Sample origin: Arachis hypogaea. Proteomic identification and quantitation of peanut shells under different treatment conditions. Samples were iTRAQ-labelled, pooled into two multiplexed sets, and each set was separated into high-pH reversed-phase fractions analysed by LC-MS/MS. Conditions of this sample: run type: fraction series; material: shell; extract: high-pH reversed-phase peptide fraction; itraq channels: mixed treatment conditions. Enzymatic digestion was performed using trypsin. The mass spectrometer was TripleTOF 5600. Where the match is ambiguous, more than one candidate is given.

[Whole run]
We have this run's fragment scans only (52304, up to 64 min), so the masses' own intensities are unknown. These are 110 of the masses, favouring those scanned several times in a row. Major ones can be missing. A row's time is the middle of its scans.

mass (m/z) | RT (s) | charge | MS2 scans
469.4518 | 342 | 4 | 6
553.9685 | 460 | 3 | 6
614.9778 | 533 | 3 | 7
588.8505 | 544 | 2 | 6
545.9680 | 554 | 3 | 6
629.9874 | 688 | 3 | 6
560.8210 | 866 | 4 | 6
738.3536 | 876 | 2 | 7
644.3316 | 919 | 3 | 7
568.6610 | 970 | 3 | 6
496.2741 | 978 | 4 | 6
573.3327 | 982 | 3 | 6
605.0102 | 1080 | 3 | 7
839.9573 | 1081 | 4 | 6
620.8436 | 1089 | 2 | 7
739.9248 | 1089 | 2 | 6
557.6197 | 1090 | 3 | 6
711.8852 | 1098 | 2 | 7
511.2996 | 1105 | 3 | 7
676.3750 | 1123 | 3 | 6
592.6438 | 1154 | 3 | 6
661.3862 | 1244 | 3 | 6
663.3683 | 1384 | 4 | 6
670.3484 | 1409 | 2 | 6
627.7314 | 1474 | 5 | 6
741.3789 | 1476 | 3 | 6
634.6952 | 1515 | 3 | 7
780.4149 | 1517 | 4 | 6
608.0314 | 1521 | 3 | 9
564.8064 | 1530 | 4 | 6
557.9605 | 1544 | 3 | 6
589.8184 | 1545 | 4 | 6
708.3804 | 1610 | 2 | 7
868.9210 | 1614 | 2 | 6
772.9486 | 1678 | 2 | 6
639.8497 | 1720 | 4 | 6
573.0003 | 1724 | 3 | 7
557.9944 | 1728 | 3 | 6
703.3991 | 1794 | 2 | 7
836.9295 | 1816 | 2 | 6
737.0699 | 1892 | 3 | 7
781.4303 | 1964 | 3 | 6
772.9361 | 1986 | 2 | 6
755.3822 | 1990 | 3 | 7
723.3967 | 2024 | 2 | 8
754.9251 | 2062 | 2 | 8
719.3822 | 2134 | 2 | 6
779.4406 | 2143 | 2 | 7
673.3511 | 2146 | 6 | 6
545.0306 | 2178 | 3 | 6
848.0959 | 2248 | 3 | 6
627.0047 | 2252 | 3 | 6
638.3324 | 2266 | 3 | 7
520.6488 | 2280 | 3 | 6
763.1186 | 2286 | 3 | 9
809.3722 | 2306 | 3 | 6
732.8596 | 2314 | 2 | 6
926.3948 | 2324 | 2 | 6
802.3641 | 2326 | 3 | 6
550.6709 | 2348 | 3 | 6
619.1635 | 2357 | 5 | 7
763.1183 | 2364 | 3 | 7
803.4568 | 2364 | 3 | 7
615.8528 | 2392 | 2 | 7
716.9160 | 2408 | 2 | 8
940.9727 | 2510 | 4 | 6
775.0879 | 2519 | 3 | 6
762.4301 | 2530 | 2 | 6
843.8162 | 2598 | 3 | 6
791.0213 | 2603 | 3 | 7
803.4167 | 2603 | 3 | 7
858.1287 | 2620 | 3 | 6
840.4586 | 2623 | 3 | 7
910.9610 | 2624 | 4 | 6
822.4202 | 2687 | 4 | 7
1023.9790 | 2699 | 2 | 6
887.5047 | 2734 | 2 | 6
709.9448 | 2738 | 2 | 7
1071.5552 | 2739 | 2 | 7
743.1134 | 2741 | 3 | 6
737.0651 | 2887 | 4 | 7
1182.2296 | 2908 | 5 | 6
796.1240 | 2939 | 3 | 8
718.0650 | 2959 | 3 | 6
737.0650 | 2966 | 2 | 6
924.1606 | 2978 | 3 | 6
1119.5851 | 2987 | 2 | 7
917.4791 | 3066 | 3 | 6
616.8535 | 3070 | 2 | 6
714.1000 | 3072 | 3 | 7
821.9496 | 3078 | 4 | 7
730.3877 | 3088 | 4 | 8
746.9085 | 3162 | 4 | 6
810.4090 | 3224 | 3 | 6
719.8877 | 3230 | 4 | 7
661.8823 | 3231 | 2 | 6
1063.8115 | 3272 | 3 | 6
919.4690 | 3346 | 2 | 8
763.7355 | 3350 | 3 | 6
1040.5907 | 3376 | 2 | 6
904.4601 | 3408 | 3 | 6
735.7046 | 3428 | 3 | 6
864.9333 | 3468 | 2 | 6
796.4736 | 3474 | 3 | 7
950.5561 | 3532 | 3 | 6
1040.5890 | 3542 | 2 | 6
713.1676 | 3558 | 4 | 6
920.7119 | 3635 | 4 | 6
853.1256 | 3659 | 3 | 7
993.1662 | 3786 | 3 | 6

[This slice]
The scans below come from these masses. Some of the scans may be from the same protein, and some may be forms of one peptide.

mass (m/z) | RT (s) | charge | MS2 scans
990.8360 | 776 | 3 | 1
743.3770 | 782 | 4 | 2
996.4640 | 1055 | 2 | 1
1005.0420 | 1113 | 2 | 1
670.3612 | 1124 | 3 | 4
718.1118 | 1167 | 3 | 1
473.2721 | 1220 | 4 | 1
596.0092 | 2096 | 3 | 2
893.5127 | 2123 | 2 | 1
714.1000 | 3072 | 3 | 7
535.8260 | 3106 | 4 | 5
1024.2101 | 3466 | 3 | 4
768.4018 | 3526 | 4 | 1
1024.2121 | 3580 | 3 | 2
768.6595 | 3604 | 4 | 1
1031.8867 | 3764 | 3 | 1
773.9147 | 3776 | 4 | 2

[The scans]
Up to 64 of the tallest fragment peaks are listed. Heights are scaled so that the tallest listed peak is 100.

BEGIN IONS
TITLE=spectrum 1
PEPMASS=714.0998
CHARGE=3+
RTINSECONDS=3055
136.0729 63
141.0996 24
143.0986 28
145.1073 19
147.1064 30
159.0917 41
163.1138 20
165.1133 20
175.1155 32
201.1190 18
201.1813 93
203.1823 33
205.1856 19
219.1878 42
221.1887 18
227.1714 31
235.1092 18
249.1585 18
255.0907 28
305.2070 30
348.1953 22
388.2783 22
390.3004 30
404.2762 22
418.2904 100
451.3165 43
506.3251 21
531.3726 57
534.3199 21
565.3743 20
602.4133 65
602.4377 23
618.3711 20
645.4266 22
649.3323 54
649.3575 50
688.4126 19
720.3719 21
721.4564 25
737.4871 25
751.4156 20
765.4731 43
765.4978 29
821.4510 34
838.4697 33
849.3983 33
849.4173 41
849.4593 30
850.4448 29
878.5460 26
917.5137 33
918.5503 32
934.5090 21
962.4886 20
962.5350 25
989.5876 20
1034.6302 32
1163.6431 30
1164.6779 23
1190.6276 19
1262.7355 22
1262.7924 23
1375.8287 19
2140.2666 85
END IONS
Peak assignments:
y1 +R 175.1155
y3 +NK(itraq8) 721.4564
y6 +AEI 1034.6302
y7 +E 1163.6431
y8 +V 1262.7355
y9 +L 1375.8287
y9 2+ 688.4126
b1 +(itraq8)-L 418.2904
b2 +L 531.3726
b3 +A 602.4133
b4 +Y 765.4731
b5 +L 878.5460
a1 390.3004
parent 2140.2666
immonium Y 136.0729
Top hit: (itraq8)-LLAYLVEAEINK(itraq8)R [99%]
Protein: Pyrophosphate--fructose 6-phosphate 1-phosphotransferase subunit alpha (PFP-ALPHA, A0A445B0R4)

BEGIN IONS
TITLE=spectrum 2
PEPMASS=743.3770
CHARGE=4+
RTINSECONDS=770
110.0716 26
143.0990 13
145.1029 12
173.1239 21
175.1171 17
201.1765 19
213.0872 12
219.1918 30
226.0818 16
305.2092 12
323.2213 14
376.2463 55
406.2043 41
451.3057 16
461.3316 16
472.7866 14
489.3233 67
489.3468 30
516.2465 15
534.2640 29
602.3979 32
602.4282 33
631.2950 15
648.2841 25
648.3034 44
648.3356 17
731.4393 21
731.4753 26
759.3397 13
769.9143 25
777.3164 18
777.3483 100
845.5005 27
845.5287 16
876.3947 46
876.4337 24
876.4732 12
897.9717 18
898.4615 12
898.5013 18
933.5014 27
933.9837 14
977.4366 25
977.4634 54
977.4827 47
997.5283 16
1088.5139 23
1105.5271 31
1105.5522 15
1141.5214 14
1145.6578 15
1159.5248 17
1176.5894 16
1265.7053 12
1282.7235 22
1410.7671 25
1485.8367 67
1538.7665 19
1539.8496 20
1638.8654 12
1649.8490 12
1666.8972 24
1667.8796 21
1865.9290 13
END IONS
Peak assignments:
y1 +R 175.1171
y4 +GSS 406.2043
y5 +Q 534.2640
y6 +N 648.3034
y7 +E 777.3483
y8 +V 876.4337
y9 +T 977.4634
y10 +Q 1105.5271
b1 +(itraq8)-A 376.2463
b3 +LL 602.4282
b5 +EN 845.5005
b8 +VNS 1145.6578
b9 +H 1282.7235
b10 +Q 1410.7671
b11 2+ +Q 769.9143
b12 +Q 1666.8972
b13 2+ +Q 897.9717
b14 2+ +A 933.5014
b15 2+ +Q 997.5283
y5-H2O 516.2465
y7-H2O 759.3397
y10-NH3 1088.5139
y11-NH3 1159.5248
b12-NH3 1649.8490
a2 461.3316
immonium H 110.0716
Top hit: (itraq8)-ALLENVNSHQQQQAQTVENQGSSR [99%]
Protein: C2H2-type domain-containing protein (Ahy_A07g033220, A0A445C8I5)

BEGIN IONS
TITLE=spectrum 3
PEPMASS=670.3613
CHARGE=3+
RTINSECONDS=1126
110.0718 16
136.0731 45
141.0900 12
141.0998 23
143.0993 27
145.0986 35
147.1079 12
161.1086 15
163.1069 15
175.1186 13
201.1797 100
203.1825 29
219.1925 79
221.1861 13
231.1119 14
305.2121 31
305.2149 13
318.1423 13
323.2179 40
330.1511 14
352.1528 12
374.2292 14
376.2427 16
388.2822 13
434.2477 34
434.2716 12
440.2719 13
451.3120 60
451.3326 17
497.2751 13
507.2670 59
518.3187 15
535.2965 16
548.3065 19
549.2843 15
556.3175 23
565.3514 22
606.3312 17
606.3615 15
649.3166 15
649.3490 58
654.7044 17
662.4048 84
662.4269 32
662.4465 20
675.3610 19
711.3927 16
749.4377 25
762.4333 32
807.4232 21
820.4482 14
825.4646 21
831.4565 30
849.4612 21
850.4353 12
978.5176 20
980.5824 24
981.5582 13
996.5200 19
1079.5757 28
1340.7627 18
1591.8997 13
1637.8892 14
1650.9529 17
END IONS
Peak assignments:
y1 +K(itraq8) 451.3120
y2 +N 565.3514
y3 +P 662.4048
y4 +S 749.4377
y6 2+ +TY 507.2670
b1 +(itraq8)-E 434.2477
b2 +T 535.2965
b3 +N 649.3490
b4 +L 762.4333
b5 +S 849.4612
b6 +F 996.5200
b5-H2O 831.4565
b6-H2O 978.5176
b7-H2O 1079.5757
immonium Y 136.0731
Top hit: (itraq8)-ETNLSFTYSPNK(itraq8) [99%]
Protein: Alpha/beta hydrolase fold-3 domain-containing protein (Ahy_A10g049904, A0A0A7E0N9)

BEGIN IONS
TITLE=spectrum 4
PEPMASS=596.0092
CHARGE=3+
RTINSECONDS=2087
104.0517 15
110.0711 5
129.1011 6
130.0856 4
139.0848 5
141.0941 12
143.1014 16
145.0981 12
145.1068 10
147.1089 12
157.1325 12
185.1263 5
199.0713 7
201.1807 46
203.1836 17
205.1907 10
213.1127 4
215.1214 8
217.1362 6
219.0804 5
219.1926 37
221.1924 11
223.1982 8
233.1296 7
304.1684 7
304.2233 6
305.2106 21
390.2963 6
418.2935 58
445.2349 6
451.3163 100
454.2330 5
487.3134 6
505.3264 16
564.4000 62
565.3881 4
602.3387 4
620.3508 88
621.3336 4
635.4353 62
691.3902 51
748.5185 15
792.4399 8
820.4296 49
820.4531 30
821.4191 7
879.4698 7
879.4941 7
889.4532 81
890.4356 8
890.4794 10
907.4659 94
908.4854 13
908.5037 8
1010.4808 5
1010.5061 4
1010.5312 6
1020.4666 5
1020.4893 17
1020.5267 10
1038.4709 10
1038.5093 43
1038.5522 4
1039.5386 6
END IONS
Peak assignments:
y1 +K(itraq8) 451.3163
y2 +L 564.4000
y3 +A 635.4353
y4 +I 748.5185
b1 +(itraq8)-L 418.2935
b2 +S 505.3264
b3 +D 620.3508
b4 +A 691.3902
b5 +E 820.4296
b6 +S 907.4659
b7 +M 1038.5093
b2-H2O 487.3134
b3-H2O 602.3387
b6-H2O 889.4532
b7-H2O 1020.4893
a1 390.2963
a5 792.4399
a6 879.4698
a7 1010.5061
IA-CO internal 157.1325
IA internal 185.1263
SM internal 219.0804
immonium M 104.0517
whole tag 305.2106
Top hit: (itraq8)-LSDAESMIALK(itraq8) [99%]
Protein: NADH dehydrogenase [ubiquinone] iron-sulfur protein 1, mitochondrial (Ahy_A03g011295, A0A445DQB8)

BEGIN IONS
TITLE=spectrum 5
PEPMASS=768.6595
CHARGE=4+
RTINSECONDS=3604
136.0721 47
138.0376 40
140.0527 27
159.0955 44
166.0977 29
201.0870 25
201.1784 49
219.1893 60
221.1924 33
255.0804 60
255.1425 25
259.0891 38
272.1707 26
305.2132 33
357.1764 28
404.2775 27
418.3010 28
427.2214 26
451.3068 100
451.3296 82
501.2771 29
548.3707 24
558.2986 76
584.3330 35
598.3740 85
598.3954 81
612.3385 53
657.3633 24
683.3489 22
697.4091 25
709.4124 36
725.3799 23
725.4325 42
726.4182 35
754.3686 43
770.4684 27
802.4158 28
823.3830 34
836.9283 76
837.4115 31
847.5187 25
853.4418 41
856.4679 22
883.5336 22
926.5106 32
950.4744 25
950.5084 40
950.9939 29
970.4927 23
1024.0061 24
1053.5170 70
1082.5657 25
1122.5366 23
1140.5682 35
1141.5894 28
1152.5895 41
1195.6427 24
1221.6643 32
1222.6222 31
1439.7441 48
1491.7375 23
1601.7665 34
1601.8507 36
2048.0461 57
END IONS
Peak assignments:
y2 +PR 272.1707
y4 +TQ 501.2771
y5 +G 558.2986
y6 +V 657.3633
y8 +LL 883.5336
b6 970.4927
y2-NH3 255.1425
b8-H2O 1140.5682
a3 584.3330
whole tag 305.2132
Top hit: (itraq8)-SGYIMNTSIAGLENADVFLLVGTQPR picked at isotope +1 [85%]; (itraq8)-SGYIMNTSIAGLEN(deam)ADVFLLVGTQPR [5%]
Protein: NADH dehydrogenase [ubiquinone] iron-sulfur protein 1, mitochondrial (Ahy_A03g011295, A0A445DQB8)

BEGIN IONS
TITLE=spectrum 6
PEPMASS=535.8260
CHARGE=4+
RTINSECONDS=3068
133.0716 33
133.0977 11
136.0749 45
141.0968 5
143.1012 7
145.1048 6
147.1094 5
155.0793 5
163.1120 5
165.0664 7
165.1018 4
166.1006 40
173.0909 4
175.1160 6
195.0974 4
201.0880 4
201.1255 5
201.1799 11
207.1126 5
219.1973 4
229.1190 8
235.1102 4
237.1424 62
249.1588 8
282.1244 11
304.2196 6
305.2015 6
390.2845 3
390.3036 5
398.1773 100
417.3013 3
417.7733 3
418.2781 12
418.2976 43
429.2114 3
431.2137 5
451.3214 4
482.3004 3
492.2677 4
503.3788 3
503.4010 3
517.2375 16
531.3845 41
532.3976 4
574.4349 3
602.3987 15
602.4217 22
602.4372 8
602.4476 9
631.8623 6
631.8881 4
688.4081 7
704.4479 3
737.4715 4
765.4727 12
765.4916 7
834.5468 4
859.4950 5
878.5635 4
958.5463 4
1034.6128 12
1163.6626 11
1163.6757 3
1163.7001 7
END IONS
The same neutral mass as scan 1, in a different charge state and at about the same time. Shared peaks include scan 1's b2, b3, b4, b5, y1, y6, y7 and y9 2+.
Peak assignments:
y1 +R 175.1160
y4 +INK(itraq8) 834.5468
y4 2+ 417.7733
y5 2+ +E 482.3004
y6 +A 1034.6128
y7 +E 1163.6626
y8 2+ +V 631.8623
y9 2+ +L 688.4081
b1 +(itraq8)-L 418.2976
b2 +L 531.3845
b3 +A 602.4217
b4 +Y 765.4727
b5 +L 878.5635
y3-NH3 704.4479
a1 390.3036
a2 503.3788
immonium Y 136.0749
Top hit: (itraq8)-LLAYLVEAEINK(itraq8)R [99%]
Protein: Pyrophosphate--fructose 6-phosphate 1-phosphotransferase subunit alpha (PFP-ALPHA, A0A445B0R4)

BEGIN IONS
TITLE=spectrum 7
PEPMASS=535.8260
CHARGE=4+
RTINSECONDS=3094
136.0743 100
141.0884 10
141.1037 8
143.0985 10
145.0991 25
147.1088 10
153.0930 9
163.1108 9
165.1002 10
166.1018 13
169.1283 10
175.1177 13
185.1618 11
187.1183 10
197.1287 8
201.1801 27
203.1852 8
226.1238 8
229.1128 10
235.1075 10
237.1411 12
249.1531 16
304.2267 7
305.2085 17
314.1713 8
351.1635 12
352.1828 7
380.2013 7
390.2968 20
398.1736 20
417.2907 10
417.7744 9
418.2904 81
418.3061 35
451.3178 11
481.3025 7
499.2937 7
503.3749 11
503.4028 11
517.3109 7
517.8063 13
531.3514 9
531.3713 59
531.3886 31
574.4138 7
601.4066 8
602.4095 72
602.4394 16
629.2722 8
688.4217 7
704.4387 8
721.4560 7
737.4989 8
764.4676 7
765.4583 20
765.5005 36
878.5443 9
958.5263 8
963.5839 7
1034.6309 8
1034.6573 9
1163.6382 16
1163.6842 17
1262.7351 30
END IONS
The same precursor as scan 6 and at about the same time. Recurring here: scan 6's b2, b3, b5, y1, y4 2+, y6, y7 and y9 2+.
Peak assignments:
y1 +R 175.1177
y3 +NK(itraq8) 721.4560
y4 2+ +I 417.7744
y5 +E 963.5839
y6 +A 1034.6309
y6 2+ 517.8063
y7 +E 1163.6842
y8 +V 1262.7351
y9 2+ +L 688.4217
b1 +(itraq8)-L 418.2904
b2 +L 531.3886
b3 +A 602.4095
b5 +YL 878.5443
y3-NH3 704.4387
a1 390.2968
a2 503.3749
a3 574.4138
AY internal 235.1075
AEI internal 314.1713
immonium Y 136.0743
whole tag 305.2085
Top hit: (itraq8)-LLAYLVEAEINK(itraq8)R [99%]
Protein: Pyrophosphate--fructose 6-phosphate 1-phosphotransferase subunit alpha (PFP-ALPHA, A0A445B0R4)

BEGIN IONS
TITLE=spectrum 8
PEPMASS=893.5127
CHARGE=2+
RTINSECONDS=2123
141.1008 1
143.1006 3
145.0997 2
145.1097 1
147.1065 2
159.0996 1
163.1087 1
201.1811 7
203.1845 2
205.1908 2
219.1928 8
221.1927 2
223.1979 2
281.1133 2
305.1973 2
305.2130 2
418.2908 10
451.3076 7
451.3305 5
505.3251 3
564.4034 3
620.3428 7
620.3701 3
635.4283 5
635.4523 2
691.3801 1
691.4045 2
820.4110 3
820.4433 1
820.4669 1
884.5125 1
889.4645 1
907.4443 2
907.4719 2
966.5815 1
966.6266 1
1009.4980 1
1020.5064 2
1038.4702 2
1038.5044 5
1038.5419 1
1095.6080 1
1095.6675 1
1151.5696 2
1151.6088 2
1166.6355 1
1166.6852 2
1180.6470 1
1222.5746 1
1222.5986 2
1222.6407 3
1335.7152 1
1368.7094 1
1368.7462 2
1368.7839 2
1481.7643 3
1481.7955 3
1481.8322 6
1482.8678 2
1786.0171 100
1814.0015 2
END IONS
Same neutral mass as scan 4, in a different charge state. Shared peaks include that scan's b1, b2, b4, b5, b6, b7, y2 and y3.
Peak assignments:
y2 +LK(itraq8) 564.4034
y3 +A 635.4283
y6 +SMI 966.5815
y8 +AE 1166.6852
y10 +SD 1368.7462
b1 +(itraq8)-L 418.2908
b2 +S 505.3251
b4 +DA 691.4045
b5 +E 820.4433
b6 +S 907.4719
b7 +M 1038.5044
b8 +I 1151.6088
b9 +A 1222.6407
b10 +L 1335.7152
b6-H2O 889.4645
b7-H2O 1020.5064
parent-H2O 2+ 884.5125
whole tag 305.2130
Top hit: (itraq8)-LSDAESMIALK(itraq8) [99%]
Protein: NADH dehydrogenase [ubiquinone] iron-sulfur protein 1, mitochondrial (Ahy_A03g011295, A0A445DQB8)

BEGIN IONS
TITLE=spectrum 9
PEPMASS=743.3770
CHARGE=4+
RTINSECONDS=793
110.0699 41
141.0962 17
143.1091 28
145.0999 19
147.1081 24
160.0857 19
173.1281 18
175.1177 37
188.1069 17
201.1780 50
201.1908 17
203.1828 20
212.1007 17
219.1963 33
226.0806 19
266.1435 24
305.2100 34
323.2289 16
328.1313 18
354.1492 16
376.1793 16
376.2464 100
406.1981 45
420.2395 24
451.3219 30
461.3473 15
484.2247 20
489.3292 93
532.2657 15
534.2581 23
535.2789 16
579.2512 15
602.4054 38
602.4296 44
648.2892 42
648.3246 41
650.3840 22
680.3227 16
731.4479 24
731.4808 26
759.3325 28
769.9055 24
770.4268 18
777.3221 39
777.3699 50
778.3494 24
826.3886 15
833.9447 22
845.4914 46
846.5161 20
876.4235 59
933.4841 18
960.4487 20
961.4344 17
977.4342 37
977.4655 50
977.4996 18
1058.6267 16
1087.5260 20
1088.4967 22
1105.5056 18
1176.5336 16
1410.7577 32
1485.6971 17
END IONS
The same precursor as scan 2 and at about the same time. The peaks in common include that scan's b14 2+, y1, y4, y5, y6, y8, y9 and y10.
Peak assignments:
y1 +R 175.1177
y4 +GSS 406.1981
y5 +Q 534.2581
y6 +N 648.2892
y8 +VE 876.4235
y9 +T 977.4655
y10 +Q 1105.5056
b1 +(itraq8)-A 376.2464
b2 +L 489.3292
b3 +L 602.4296
b4 +E 731.4479
b5 +N 845.4914
b7 +VN 1058.6267
b10 +SHQ 1410.7577
b11 2+ +Q 769.9055
b12 2+ +Q 833.9447
b14 2+ +QA 933.4841
y7-H2O 759.3325
y9-NH3 960.4487
y10-H2O 1087.5260
y10-NH3 1088.4967
y21-NH3 2+ 1176.5336
a2 461.3473
immonium H 110.0699
whole tag 305.2100
Top hit: (itraq8)-ALLENVNSHQQQQAQTVENQGSSR [99%]
Protein: C2H2-type domain-containing protein (Ahy_A07g033220, A0A445C8I5)

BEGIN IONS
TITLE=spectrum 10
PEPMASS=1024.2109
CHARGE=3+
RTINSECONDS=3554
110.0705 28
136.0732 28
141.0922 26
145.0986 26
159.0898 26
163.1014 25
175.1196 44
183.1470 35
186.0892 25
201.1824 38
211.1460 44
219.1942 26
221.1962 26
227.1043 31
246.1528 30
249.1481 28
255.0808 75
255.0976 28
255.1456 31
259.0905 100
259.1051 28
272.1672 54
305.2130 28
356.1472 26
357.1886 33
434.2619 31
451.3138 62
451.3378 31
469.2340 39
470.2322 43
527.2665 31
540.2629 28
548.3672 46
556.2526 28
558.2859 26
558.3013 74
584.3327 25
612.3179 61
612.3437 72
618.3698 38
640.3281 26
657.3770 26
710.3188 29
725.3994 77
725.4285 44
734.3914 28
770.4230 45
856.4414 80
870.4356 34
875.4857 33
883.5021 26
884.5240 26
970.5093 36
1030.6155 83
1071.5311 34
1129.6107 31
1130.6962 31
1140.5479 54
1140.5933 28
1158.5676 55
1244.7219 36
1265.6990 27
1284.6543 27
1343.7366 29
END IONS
Peak assignments:
y1 +R 175.1196
y2 +P 272.1672
y5 +GTQ 558.3013
y6 +V 657.3770
y9 +FLL 1030.6155
y11 +DV 1244.7219
b3 +(itraq8)-SGY 612.3179
b4 +I 725.3994
b5 +M 856.4414
b6 +N 970.5093
b7 +T 1071.5311
b8 +S 1158.5676
y2-NH3 255.1456
b8-H2O 1140.5479
a3 584.3327
immonium Y 136.0732
whole tag 305.2130
Top hit: (itraq8)-SGYIMNTSIAGLENADVFLLVGTQPR [90%]
Protein: NADH dehydrogenase [ubiquinone] iron-sulfur protein 1, mitochondrial (Ahy_A03g011295, A0A445DQB8)

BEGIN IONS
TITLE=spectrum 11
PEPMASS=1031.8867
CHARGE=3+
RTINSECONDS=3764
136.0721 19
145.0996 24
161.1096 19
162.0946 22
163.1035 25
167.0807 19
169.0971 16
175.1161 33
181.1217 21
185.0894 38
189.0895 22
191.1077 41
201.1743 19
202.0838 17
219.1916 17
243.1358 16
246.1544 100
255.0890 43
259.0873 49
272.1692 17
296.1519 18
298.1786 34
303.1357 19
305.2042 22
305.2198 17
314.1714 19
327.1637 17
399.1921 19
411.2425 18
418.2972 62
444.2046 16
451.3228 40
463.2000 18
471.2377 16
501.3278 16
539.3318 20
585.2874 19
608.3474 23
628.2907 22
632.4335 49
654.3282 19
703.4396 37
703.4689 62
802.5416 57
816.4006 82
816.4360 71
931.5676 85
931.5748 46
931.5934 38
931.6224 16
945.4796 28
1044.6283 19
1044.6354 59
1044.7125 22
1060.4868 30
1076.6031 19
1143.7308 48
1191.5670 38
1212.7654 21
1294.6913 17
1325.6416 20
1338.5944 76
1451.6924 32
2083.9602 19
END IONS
Peak assignments:
y1 +R 175.1161
y2 +A 246.1544
y8 816.4360
y9 +E 945.4796
y10 +D 1060.4868
y12 +FM 1338.5944
y13 +I 1451.6924
b1 +(itraq8)-L 418.2972
b3 +TI 632.4335
b4 +A 703.4689
b5 +V 802.5416
b6 +E 931.5748
b8 +LV 1143.7308
b2-H2O 501.3278
b9-H2O 1212.7654
PSI internal 298.1786
Top hit: (itraq8)-LTIAVELVSNPSIIFMDEPTSGLDAR picked at isotope +1 [95%]
Protein: ABC transporter domain-containing protein (Ahy_B01g056447, A0A445AZ12)

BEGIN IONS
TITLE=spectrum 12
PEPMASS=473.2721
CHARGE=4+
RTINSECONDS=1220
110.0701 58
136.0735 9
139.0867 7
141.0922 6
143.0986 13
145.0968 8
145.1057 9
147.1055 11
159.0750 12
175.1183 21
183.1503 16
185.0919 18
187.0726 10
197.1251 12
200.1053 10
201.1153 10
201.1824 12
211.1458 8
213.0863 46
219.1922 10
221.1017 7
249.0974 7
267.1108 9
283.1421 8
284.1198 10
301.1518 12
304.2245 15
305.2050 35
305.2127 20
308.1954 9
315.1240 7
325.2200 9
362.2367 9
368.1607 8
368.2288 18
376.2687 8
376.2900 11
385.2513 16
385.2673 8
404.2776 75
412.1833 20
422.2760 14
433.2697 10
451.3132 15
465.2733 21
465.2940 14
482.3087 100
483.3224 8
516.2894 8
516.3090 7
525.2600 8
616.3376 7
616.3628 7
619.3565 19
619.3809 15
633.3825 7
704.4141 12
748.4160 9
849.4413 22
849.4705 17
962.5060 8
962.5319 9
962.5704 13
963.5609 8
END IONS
Peak assignments:
y1 +R 175.1183
y3 +PI 385.2513
y4 +P 482.3087
y5 +H 619.3565
y6 +E 748.4160
y7 +T 849.4705
y8 +I 962.5319
b1 +(itraq8)-V 404.2776
b3 +PD 616.3628
y3-NH3 368.2288
y4-NH3 465.2733
b2-H2O 483.3224
a1 376.2900
PPI internal 308.1954
PDAQ internal 412.1833
immonium H 110.0701
whole tag 305.2127
Top hit: (itraq8)-VPDAQIITEHPPIR [99%]
Protein: Pyrophosphate--fructose 6-phosphate 1-phosphotransferase subunit alpha (PFP-ALPHA, A0A445B0R4)

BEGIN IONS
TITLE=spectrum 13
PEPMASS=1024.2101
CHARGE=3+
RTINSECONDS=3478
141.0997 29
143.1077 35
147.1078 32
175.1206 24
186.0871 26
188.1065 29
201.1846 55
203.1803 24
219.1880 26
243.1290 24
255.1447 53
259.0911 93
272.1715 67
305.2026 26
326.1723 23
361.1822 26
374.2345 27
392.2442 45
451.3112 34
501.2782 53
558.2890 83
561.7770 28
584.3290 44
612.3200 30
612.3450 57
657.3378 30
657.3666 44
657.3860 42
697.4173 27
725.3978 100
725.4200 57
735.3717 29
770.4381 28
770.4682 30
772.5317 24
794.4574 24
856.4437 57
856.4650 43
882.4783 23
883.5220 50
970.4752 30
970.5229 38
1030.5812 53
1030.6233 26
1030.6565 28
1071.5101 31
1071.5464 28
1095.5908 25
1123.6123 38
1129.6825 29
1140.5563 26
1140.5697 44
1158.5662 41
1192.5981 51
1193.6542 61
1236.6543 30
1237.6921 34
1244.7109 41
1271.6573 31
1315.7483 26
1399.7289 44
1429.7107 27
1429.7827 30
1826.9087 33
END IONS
Same precursor as scan 10. Recurring here: that scan's b7, b8, y1, y2, y5, y6, y9 and y11.
Peak assignments:
y1 +R 175.1206
y2 +P 272.1715
y4 +TQ 501.2782
y5 +G 558.2890
y6 +V 657.3666
y7 +L 770.4381
y8 +L 883.5220
y9 +F 1030.6233
y10 +V 1129.6825
y11 +D 1244.7109
y12 +A 1315.7483
y13 +N 1429.7827
b1 +(itraq8)-S 392.2442
b3 +GY 612.3200
b4 +I 725.4200
b5 +M 856.4437
b7 +NT 1071.5464
b8 +S 1158.5662
b9 +I 1271.6573
b11 +AG 1399.7289
b15 1826.9087
y2-NH3 255.1447
b8-H2O 1140.5697
a3 584.3290
a4 697.4173
NA internal 186.0871
Top hit: (itraq8)-SGYIMNTSIAGLENADVFLLVGTQPR [99%]
Protein: NADH dehydrogenase [ubiquinone] iron-sulfur protein 1, mitochondrial (Ahy_A03g011295, A0A445DQB8)

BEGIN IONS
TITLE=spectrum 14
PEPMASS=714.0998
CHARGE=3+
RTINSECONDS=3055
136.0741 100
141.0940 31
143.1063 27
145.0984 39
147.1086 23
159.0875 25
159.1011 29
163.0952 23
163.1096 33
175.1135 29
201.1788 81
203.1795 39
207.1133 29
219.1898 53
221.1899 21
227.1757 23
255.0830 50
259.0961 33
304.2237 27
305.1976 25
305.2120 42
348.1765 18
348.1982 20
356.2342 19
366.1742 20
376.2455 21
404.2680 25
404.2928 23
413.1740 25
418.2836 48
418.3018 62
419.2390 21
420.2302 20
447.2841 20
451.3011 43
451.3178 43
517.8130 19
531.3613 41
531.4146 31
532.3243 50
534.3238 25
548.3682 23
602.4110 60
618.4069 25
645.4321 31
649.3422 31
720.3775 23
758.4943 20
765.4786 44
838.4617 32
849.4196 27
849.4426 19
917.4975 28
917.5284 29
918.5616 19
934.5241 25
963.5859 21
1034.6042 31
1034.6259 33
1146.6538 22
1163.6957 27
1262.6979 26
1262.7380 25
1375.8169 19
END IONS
The same precursor as scan 1 and at about the same time. Recurring here: that scan's b3, b4, y6, y8 and y9.
Peak assignments:
y5 963.5859
y6 +A 1034.6259
y6 2+ 517.8130
y8 +VE 1262.7380
y9 +L 1375.8169
b1 +(itraq8)-L 418.3018
b3 +LA 602.4110
b4 +Y 765.4786
y7-NH3 1146.6538
immonium Y 136.0741
whole tag 305.2120
Top hit: (itraq8)-LLAYLVEAEINK(itraq8)R [99%]
Protein: Pyrophosphate--fructose 6-phosphate 1-phosphotransferase subunit alpha (PFP-ALPHA, A0A445B0R4)

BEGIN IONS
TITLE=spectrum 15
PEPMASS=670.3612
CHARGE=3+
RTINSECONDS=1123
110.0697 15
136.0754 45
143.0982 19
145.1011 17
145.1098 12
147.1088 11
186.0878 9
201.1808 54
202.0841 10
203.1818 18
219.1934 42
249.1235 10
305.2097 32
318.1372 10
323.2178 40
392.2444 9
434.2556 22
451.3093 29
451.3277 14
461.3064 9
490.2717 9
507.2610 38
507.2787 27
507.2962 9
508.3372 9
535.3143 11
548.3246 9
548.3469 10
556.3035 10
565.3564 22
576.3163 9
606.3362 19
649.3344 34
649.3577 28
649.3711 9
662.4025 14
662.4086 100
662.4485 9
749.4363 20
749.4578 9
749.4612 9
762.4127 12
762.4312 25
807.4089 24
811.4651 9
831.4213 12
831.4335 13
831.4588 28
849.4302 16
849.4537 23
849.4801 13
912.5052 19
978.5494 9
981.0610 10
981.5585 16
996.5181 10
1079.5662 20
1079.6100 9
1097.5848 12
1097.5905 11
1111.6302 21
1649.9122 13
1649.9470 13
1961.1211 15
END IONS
The same precursor as scan 3 and at about the same time. Recurring here: scan 3's b4, b5, b6, y1, y2, y3, y4 and y6 2+.
Peak assignments:
y1 +K(itraq8) 451.3093
y2 +N 565.3564
y3 +P 662.4086
y4 +S 749.4363
y5 +Y 912.5052
y6 2+ +T 507.2787
b1 +(itraq8)-E 434.2556
b3 +TN 649.3344
b4 +L 762.4312
b5 +S 849.4537
b6 +F 996.5181
b7 +T 1097.5848
y2-NH3 548.3246
b5-H2O 831.4588
b7-H2O 1079.5662
a2 507.2962
immonium Y 136.0754
whole tag 305.2097
Top hit: (itraq8)-ETNLSFTYSPNK(itraq8) [99%]
Protein: Alpha/beta hydrolase fold-3 domain-containing protein (Ahy_A10g049904, A0A0A7E0N9)

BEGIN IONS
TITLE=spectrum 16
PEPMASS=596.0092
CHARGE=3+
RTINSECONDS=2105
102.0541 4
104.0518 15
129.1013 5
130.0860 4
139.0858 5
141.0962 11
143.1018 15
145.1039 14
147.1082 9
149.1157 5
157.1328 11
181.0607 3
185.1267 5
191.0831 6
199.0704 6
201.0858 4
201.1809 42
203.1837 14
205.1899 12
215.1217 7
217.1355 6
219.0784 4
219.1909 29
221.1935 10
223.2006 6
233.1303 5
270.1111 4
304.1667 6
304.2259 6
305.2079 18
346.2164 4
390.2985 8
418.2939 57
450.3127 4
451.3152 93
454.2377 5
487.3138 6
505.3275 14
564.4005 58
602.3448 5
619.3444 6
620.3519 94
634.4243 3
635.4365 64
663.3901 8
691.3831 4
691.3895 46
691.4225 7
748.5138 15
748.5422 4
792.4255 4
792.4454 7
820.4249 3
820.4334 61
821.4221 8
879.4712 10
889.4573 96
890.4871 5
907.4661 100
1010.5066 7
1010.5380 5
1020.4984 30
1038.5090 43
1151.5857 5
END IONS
The same precursor as scan 4 and at about the same time. The peaks in common include that scan's b4, b5, b6, b7, y1, y2, y3 and y4.
Peak assignments:
y1 +K(itraq8) 451.3152
y2 +L 564.4005
y3 +A 635.4365
y4 +I 748.5138
b1 +(itraq8)-L 418.2939
b2 +S 505.3275
b3 +D 620.3519
b4 +A 691.3895
b5 +E 820.4334
b6 +S 907.4661
b7 +M 1038.5090
b8 +I 1151.5857
b2-H2O 487.3138
b3-H2O 602.3448
b6-H2O 889.4573
b7-H2O 1020.4984
a1 390.2985
a4 663.3901
a6 879.4712
a7 1010.5066
IA-CO internal 157.1328
IA internal 185.1267
SM-CO internal 191.0831
AE internal 201.0858
SM internal 219.0784
immonium E 102.0541
immonium M 104.0518
Top hit: (itraq8)-LSDAESMIALK(itraq8) [99%]
Protein: NADH dehydrogenase [ubiquinone] iron-sulfur protein 1, mitochondrial (Ahy_A03g011295, A0A445DQB8)

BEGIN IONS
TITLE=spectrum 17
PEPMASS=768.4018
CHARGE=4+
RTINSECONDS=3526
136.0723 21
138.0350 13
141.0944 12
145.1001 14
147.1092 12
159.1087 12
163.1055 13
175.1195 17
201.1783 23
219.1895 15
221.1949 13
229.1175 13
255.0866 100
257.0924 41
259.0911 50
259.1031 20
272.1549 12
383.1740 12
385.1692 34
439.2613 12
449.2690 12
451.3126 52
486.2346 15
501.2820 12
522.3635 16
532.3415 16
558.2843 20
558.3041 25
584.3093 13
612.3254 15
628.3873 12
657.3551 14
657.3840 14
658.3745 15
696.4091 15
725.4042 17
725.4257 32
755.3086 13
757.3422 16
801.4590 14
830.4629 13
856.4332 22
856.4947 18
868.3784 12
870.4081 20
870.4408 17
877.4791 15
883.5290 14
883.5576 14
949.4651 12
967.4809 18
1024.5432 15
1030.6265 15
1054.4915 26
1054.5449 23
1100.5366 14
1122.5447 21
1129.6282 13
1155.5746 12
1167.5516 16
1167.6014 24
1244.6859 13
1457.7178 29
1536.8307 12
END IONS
Same neutral mass as scan 13, at another charge. Shared peaks include that scan's b3, b4, y1, y4, y6, y8 and y11.
Peak assignments:
y1 +R 175.1195
y4 +TQP 501.2820
y5 +G 558.3041
y6 +V 657.3551
y8 +LL 883.5290
y11 +DVF 1244.6859
y12 2+ +A 658.3745
b2 +(itraq8)-SG 449.2690
b3 +Y 612.3254
b4 +I 725.4042
Top hit: (itraq8)-SGYIMNTSIAGLENADVFLLVGTQPR [90%]
Protein: NADH dehydrogenase [ubiquinone] iron-sulfur protein 1, mitochondrial (Ahy_A03g011295, A0A445DQB8)

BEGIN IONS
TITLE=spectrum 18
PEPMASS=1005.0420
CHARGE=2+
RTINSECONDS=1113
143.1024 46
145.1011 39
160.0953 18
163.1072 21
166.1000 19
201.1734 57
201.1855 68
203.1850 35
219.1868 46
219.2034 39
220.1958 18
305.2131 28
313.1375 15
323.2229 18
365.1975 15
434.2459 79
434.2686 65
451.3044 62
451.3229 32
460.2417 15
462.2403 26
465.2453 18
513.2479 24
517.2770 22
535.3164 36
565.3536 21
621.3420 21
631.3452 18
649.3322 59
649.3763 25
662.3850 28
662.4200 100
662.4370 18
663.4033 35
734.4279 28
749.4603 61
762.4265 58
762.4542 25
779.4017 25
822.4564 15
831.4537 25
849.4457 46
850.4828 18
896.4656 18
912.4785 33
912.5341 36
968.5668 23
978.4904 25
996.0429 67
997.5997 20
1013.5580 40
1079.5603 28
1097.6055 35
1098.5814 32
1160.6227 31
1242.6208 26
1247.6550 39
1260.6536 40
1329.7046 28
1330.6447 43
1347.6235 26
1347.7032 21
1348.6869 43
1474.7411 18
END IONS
The same neutral mass as scan 3, at another charge and at about the same time. Recurring here: scan 3's b4, b5, y1, y2 and y3.
Peak assignments:
y1 +K(itraq8) 451.3229
y2 +N 565.3536
y3 +P 662.4200
y4 +S 749.4603
y6 +TY 1013.5580
y7 +F 1160.6227
y8 +S 1247.6550
b4 762.4265
b5 +S 849.4457
b8 +FTY 1260.6536
y11-H2O 2+ 779.4017
b3-H2O 631.3452
b5-H2O 831.4537
b7-H2O 1079.5603
b8-H2O 1242.6208
b9-NH3 1330.6447
a3 621.3420
parent-H2O 2+ 996.0429
whole tag 305.2131
Top hit: (itraq8)-ETNLSFTYSPNK(itraq8) [99%]
Protein: Alpha/beta hydrolase fold-3 domain-containing protein (Ahy_A10g049904, A0A0A7E0N9)

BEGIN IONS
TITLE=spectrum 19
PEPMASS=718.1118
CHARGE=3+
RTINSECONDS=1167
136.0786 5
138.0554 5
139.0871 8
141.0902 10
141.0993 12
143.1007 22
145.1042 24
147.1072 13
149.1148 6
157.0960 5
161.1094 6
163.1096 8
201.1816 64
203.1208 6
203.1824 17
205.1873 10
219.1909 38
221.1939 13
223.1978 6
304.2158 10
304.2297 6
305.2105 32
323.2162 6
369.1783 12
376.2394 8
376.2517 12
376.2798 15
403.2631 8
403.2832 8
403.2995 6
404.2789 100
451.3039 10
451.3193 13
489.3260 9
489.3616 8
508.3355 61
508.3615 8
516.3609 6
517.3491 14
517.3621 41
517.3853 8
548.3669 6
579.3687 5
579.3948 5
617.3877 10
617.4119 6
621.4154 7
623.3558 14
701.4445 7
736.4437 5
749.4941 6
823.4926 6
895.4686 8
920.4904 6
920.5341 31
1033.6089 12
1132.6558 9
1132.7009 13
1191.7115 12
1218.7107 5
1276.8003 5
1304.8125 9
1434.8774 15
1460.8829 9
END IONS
Peak assignments:
y1 +K(itraq8) 451.3193
y2 +G 508.3355
y3 +A 579.3687
y5 +GI 749.4941
b1 +(itraq8)-V 404.2789
b5 1191.7115
b6 +I 1304.8125
b8 +VG 1460.8829
a1 376.2798
a6 1276.8003
whole tag 305.2105
Top hit: (itraq8)-VK(itraq8)PEEIVGIAGK(itraq8) [90%]
Protein: NADH dehydrogenase [ubiquinone] iron-sulfur protein 1, mitochondrial (Ahy_A03g011295, A0A445DQB8)

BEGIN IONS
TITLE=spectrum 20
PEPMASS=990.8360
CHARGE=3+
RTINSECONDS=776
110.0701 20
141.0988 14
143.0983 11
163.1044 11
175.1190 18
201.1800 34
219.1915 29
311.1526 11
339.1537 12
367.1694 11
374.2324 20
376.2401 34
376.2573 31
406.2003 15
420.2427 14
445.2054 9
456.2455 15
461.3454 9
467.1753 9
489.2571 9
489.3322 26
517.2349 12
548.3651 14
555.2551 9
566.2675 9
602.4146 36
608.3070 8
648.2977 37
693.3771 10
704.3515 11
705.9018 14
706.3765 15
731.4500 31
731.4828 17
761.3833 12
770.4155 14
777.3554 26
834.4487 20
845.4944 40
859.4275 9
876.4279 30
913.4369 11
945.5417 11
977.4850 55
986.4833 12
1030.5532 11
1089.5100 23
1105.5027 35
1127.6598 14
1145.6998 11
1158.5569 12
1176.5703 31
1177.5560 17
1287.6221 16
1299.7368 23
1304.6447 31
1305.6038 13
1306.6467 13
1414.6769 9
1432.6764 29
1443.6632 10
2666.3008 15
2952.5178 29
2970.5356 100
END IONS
Same neutral mass as scan 2, in a different charge state and at about the same time. Shared peaks include scan 2's b3, b5, y1, y4, y6, y7, y8 and y10.
Peak assignments:
y1 +R 175.1190
y4 +GSS 406.2003
y6 +NQ 648.2977
y7 +E 777.3554
y8 +V 876.4279
y10 +QT 1105.5027
y11 +A 1176.5703
y12 +Q 1304.6447
y13 +Q 1432.6764
y16 2+ +HQQ 913.4369
b2 +(itraq8)-AL 489.3322
b3 +L 602.4146
b4 +E 731.4500
b5 +N 845.4944
y5-NH3 517.2349
y11-H2O 1158.5569
y13-H2O 1414.6769
a2 461.3454
LENV internal 456.2455
immonium H 110.0701
Top hit: (itraq8)-ALLENVNSHQQQQAQTVENQGSSR [99%]
Protein: C2H2-type domain-containing protein (Ahy_A07g033220, A0A445C8I5)

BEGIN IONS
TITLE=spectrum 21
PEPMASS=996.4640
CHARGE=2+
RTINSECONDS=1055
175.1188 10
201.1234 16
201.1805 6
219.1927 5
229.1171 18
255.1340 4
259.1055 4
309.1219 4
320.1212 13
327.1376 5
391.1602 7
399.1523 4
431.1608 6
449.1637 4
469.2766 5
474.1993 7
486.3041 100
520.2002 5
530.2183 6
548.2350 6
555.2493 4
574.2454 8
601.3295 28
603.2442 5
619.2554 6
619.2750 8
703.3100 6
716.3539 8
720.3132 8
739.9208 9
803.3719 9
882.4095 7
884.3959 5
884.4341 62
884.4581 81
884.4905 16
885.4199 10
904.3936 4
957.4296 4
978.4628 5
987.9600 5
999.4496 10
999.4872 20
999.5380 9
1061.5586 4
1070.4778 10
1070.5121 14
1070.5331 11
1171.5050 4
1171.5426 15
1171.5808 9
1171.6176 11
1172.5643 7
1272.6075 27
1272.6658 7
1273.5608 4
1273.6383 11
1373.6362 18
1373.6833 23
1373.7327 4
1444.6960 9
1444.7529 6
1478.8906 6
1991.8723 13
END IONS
Peak assignments:
y1 +R 175.1188
y4 +PTI 486.3041
y5 +D 601.3295
y6 +D 716.3539
y8 +PA 884.4581
y9 +D 999.4872
y10 +A 1070.5121
y11 +T 1171.5426
y12 +T 1272.6075
y13 +T 1373.6362
y14 +A 1444.6960
y17 2+ +FGD 882.4095
b2 +VE 229.1171
b5 +FGD 548.2350
b6 +A 619.2750
b7 +T 720.3132
y4-NH3 469.2766
b5-H2O 530.2183
b8-H2O 803.3719
b9-H2O 904.3936
a2 201.1234
parent-NH3 2+ 987.9600
FGDA internal 391.1602
DPAD internal 399.1523
EFGD internal 449.1637
Top hit: VEFGDATTTADPADDPTIR [99%]
Protein: Pyrophosphate--fructose 6-phosphate 1-phosphotransferase subunit alpha (PFP-ALPHA, A0A445B0R4)

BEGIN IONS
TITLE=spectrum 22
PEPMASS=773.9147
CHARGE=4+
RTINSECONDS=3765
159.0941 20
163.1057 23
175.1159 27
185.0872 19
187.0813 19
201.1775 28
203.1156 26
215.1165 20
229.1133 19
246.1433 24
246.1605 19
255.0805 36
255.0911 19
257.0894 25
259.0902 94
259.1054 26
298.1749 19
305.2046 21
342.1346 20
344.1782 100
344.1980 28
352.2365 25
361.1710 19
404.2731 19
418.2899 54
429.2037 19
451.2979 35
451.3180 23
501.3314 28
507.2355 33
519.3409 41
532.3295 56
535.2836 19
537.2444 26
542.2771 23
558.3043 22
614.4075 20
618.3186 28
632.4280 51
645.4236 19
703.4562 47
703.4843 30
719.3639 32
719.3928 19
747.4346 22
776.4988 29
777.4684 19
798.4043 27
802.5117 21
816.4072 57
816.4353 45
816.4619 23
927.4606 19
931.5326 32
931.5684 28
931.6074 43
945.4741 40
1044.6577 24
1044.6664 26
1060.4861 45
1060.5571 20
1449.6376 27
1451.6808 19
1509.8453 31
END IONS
Peak assignments:
y1 +R 175.1159
y2 +A 246.1605
y6 618.3186
y7 +T 719.3639
y8 +P 816.4072
y9 +E 945.4741
y10 +D 1060.4861
y13 +IFM 1451.6808
b1 +(itraq8)-L 418.2899
b2 +T 519.3409
b3 +I 632.4280
b4 +A 703.4562
b6 +VE 931.5684
b7 +L 1044.6577
y8-H2O 798.4043
y9-H2O 927.4606
b2-H2O 501.3314
b3-H2O 614.4075
PSI internal 298.1749
Top hit: (itraq8)-LTIAVELVSNPSIIFMDEPTSGLDAR [90%]; (itraq8)-LTIAVELVANPSIIFM(ox)DEPTSGLDAR [10%]
Protein: ABC transporter domain-containing protein (Ahy_B01g056447, A0A445AZ12)

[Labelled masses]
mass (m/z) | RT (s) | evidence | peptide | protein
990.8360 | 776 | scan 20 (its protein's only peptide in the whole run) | (itraq8)-ALLENVNSHQQQQAQTVENQGSSR | C2H2-type domain-containing protein (A0A445C8I5) (rests on one peptide)
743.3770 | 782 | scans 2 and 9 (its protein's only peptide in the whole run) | (itraq8)-ALLENVNSHQQQQAQTVENQGSSR | C2H2-type domain-containing protein (A0A445C8I5) (rests on one peptide)
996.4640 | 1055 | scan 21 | VEFGDATTTADPADDPTIR | PFP-ALPHA
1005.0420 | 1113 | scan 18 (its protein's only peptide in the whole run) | (itraq8)-ETNLSFTYSPNK(itraq8) | Alpha/beta hydrolase fold-3 domain-containing protein (A0A0A7E0N9) (rests on one peptide)
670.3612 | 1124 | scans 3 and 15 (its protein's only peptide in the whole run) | (itraq8)-ETNLSFTYSPNK(itraq8) | Alpha/beta hydrolase fold-3 domain-containing protein (A0A0A7E0N9) (rests on one peptide)
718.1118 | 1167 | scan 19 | (itraq8)-VK(itraq8)PEEIVGIAGK(itraq8) | NADH dehydrogenase [ubiquinone] iron-sulfur protein 1, mitochondrial (A0A445DQB8)
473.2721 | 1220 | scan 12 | (itraq8)-VPDAQIITEHPPIR | PFP-ALPHA
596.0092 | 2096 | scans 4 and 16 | (itraq8)-LSDAESMIALK(itraq8) | NADH dehydrogenase [ubiquinone] iron-sulfur protein 1, mitochondrial (A0A445DQB8)
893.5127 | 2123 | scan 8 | (itraq8)-LSDAESMIALK(itraq8) | NADH dehydrogenase [ubiquinone] iron-sulfur protein 1, mitochondrial (A0A445DQB8)
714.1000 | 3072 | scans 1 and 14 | (itraq8)-LLAYLVEAEINK(itraq8)R | PFP-ALPHA
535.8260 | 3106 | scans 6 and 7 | (itraq8)-LLAYLVEAEINK(itraq8)R | PFP-ALPHA
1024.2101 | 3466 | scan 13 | (itraq8)-SGYIMNTSIAGLENADVFLLVGTQPR | NADH dehydrogenase [ubiquinone] iron-sulfur protein 1, mitochondrial (A0A445DQB8)
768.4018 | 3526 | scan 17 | (itraq8)-SGYIMNTSIAGLENADVFLLVGTQPR | NADH dehydrogenase [ubiquinone] iron-sulfur protein 1, mitochondrial (A0A445DQB8)
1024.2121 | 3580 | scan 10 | (itraq8)-SGYIMNTSIAGLENADVFLLVGTQPR | NADH dehydrogenase [ubiquinone] iron-sulfur protein 1, mitochondrial (A0A445DQB8)
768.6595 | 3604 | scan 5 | (itraq8)-SGYIMNTSIAGLENADVFLLVGTQPR picked at isotope +1 | NADH dehydrogenase [ubiquinone] iron-sulfur protein 1, mitochondrial (A0A445DQB8)
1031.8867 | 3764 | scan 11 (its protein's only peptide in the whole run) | (itraq8)-LTIAVELVSNPSIIFMDEPTSGLDAR picked at isotope +1 | ABC transporter domain-containing protein (A0A445AZ12) (rests on one peptide)
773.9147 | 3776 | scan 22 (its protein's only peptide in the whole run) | (itraq8)-LTIAVELVSNPSIIFMDEPTSGLDAR | ABC transporter domain-containing protein (A0A445AZ12) (rests on one peptide)

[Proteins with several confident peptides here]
- Scans 1, 6, 7, 12, 14 and 21: 3 peptides of Pyrophosphate--fructose 6-phosphate 1-phosphotransferase subunit alpha (PFP-ALPHA, A0A445B0R4). These scans cover residues 71-89, 110-123 and 461-473 of its 680 residues.
- Scans 4, 5, 8, 10, 13, 16, 17 and 19: 3 peptides of NADH dehydrogenase [ubiquinone] iron-sulfur protein 1, mitochondrial (Ahy_A03g011295, A0A445DQB8). These scans cover residues 373-395 and 421-446 of its 742 residues.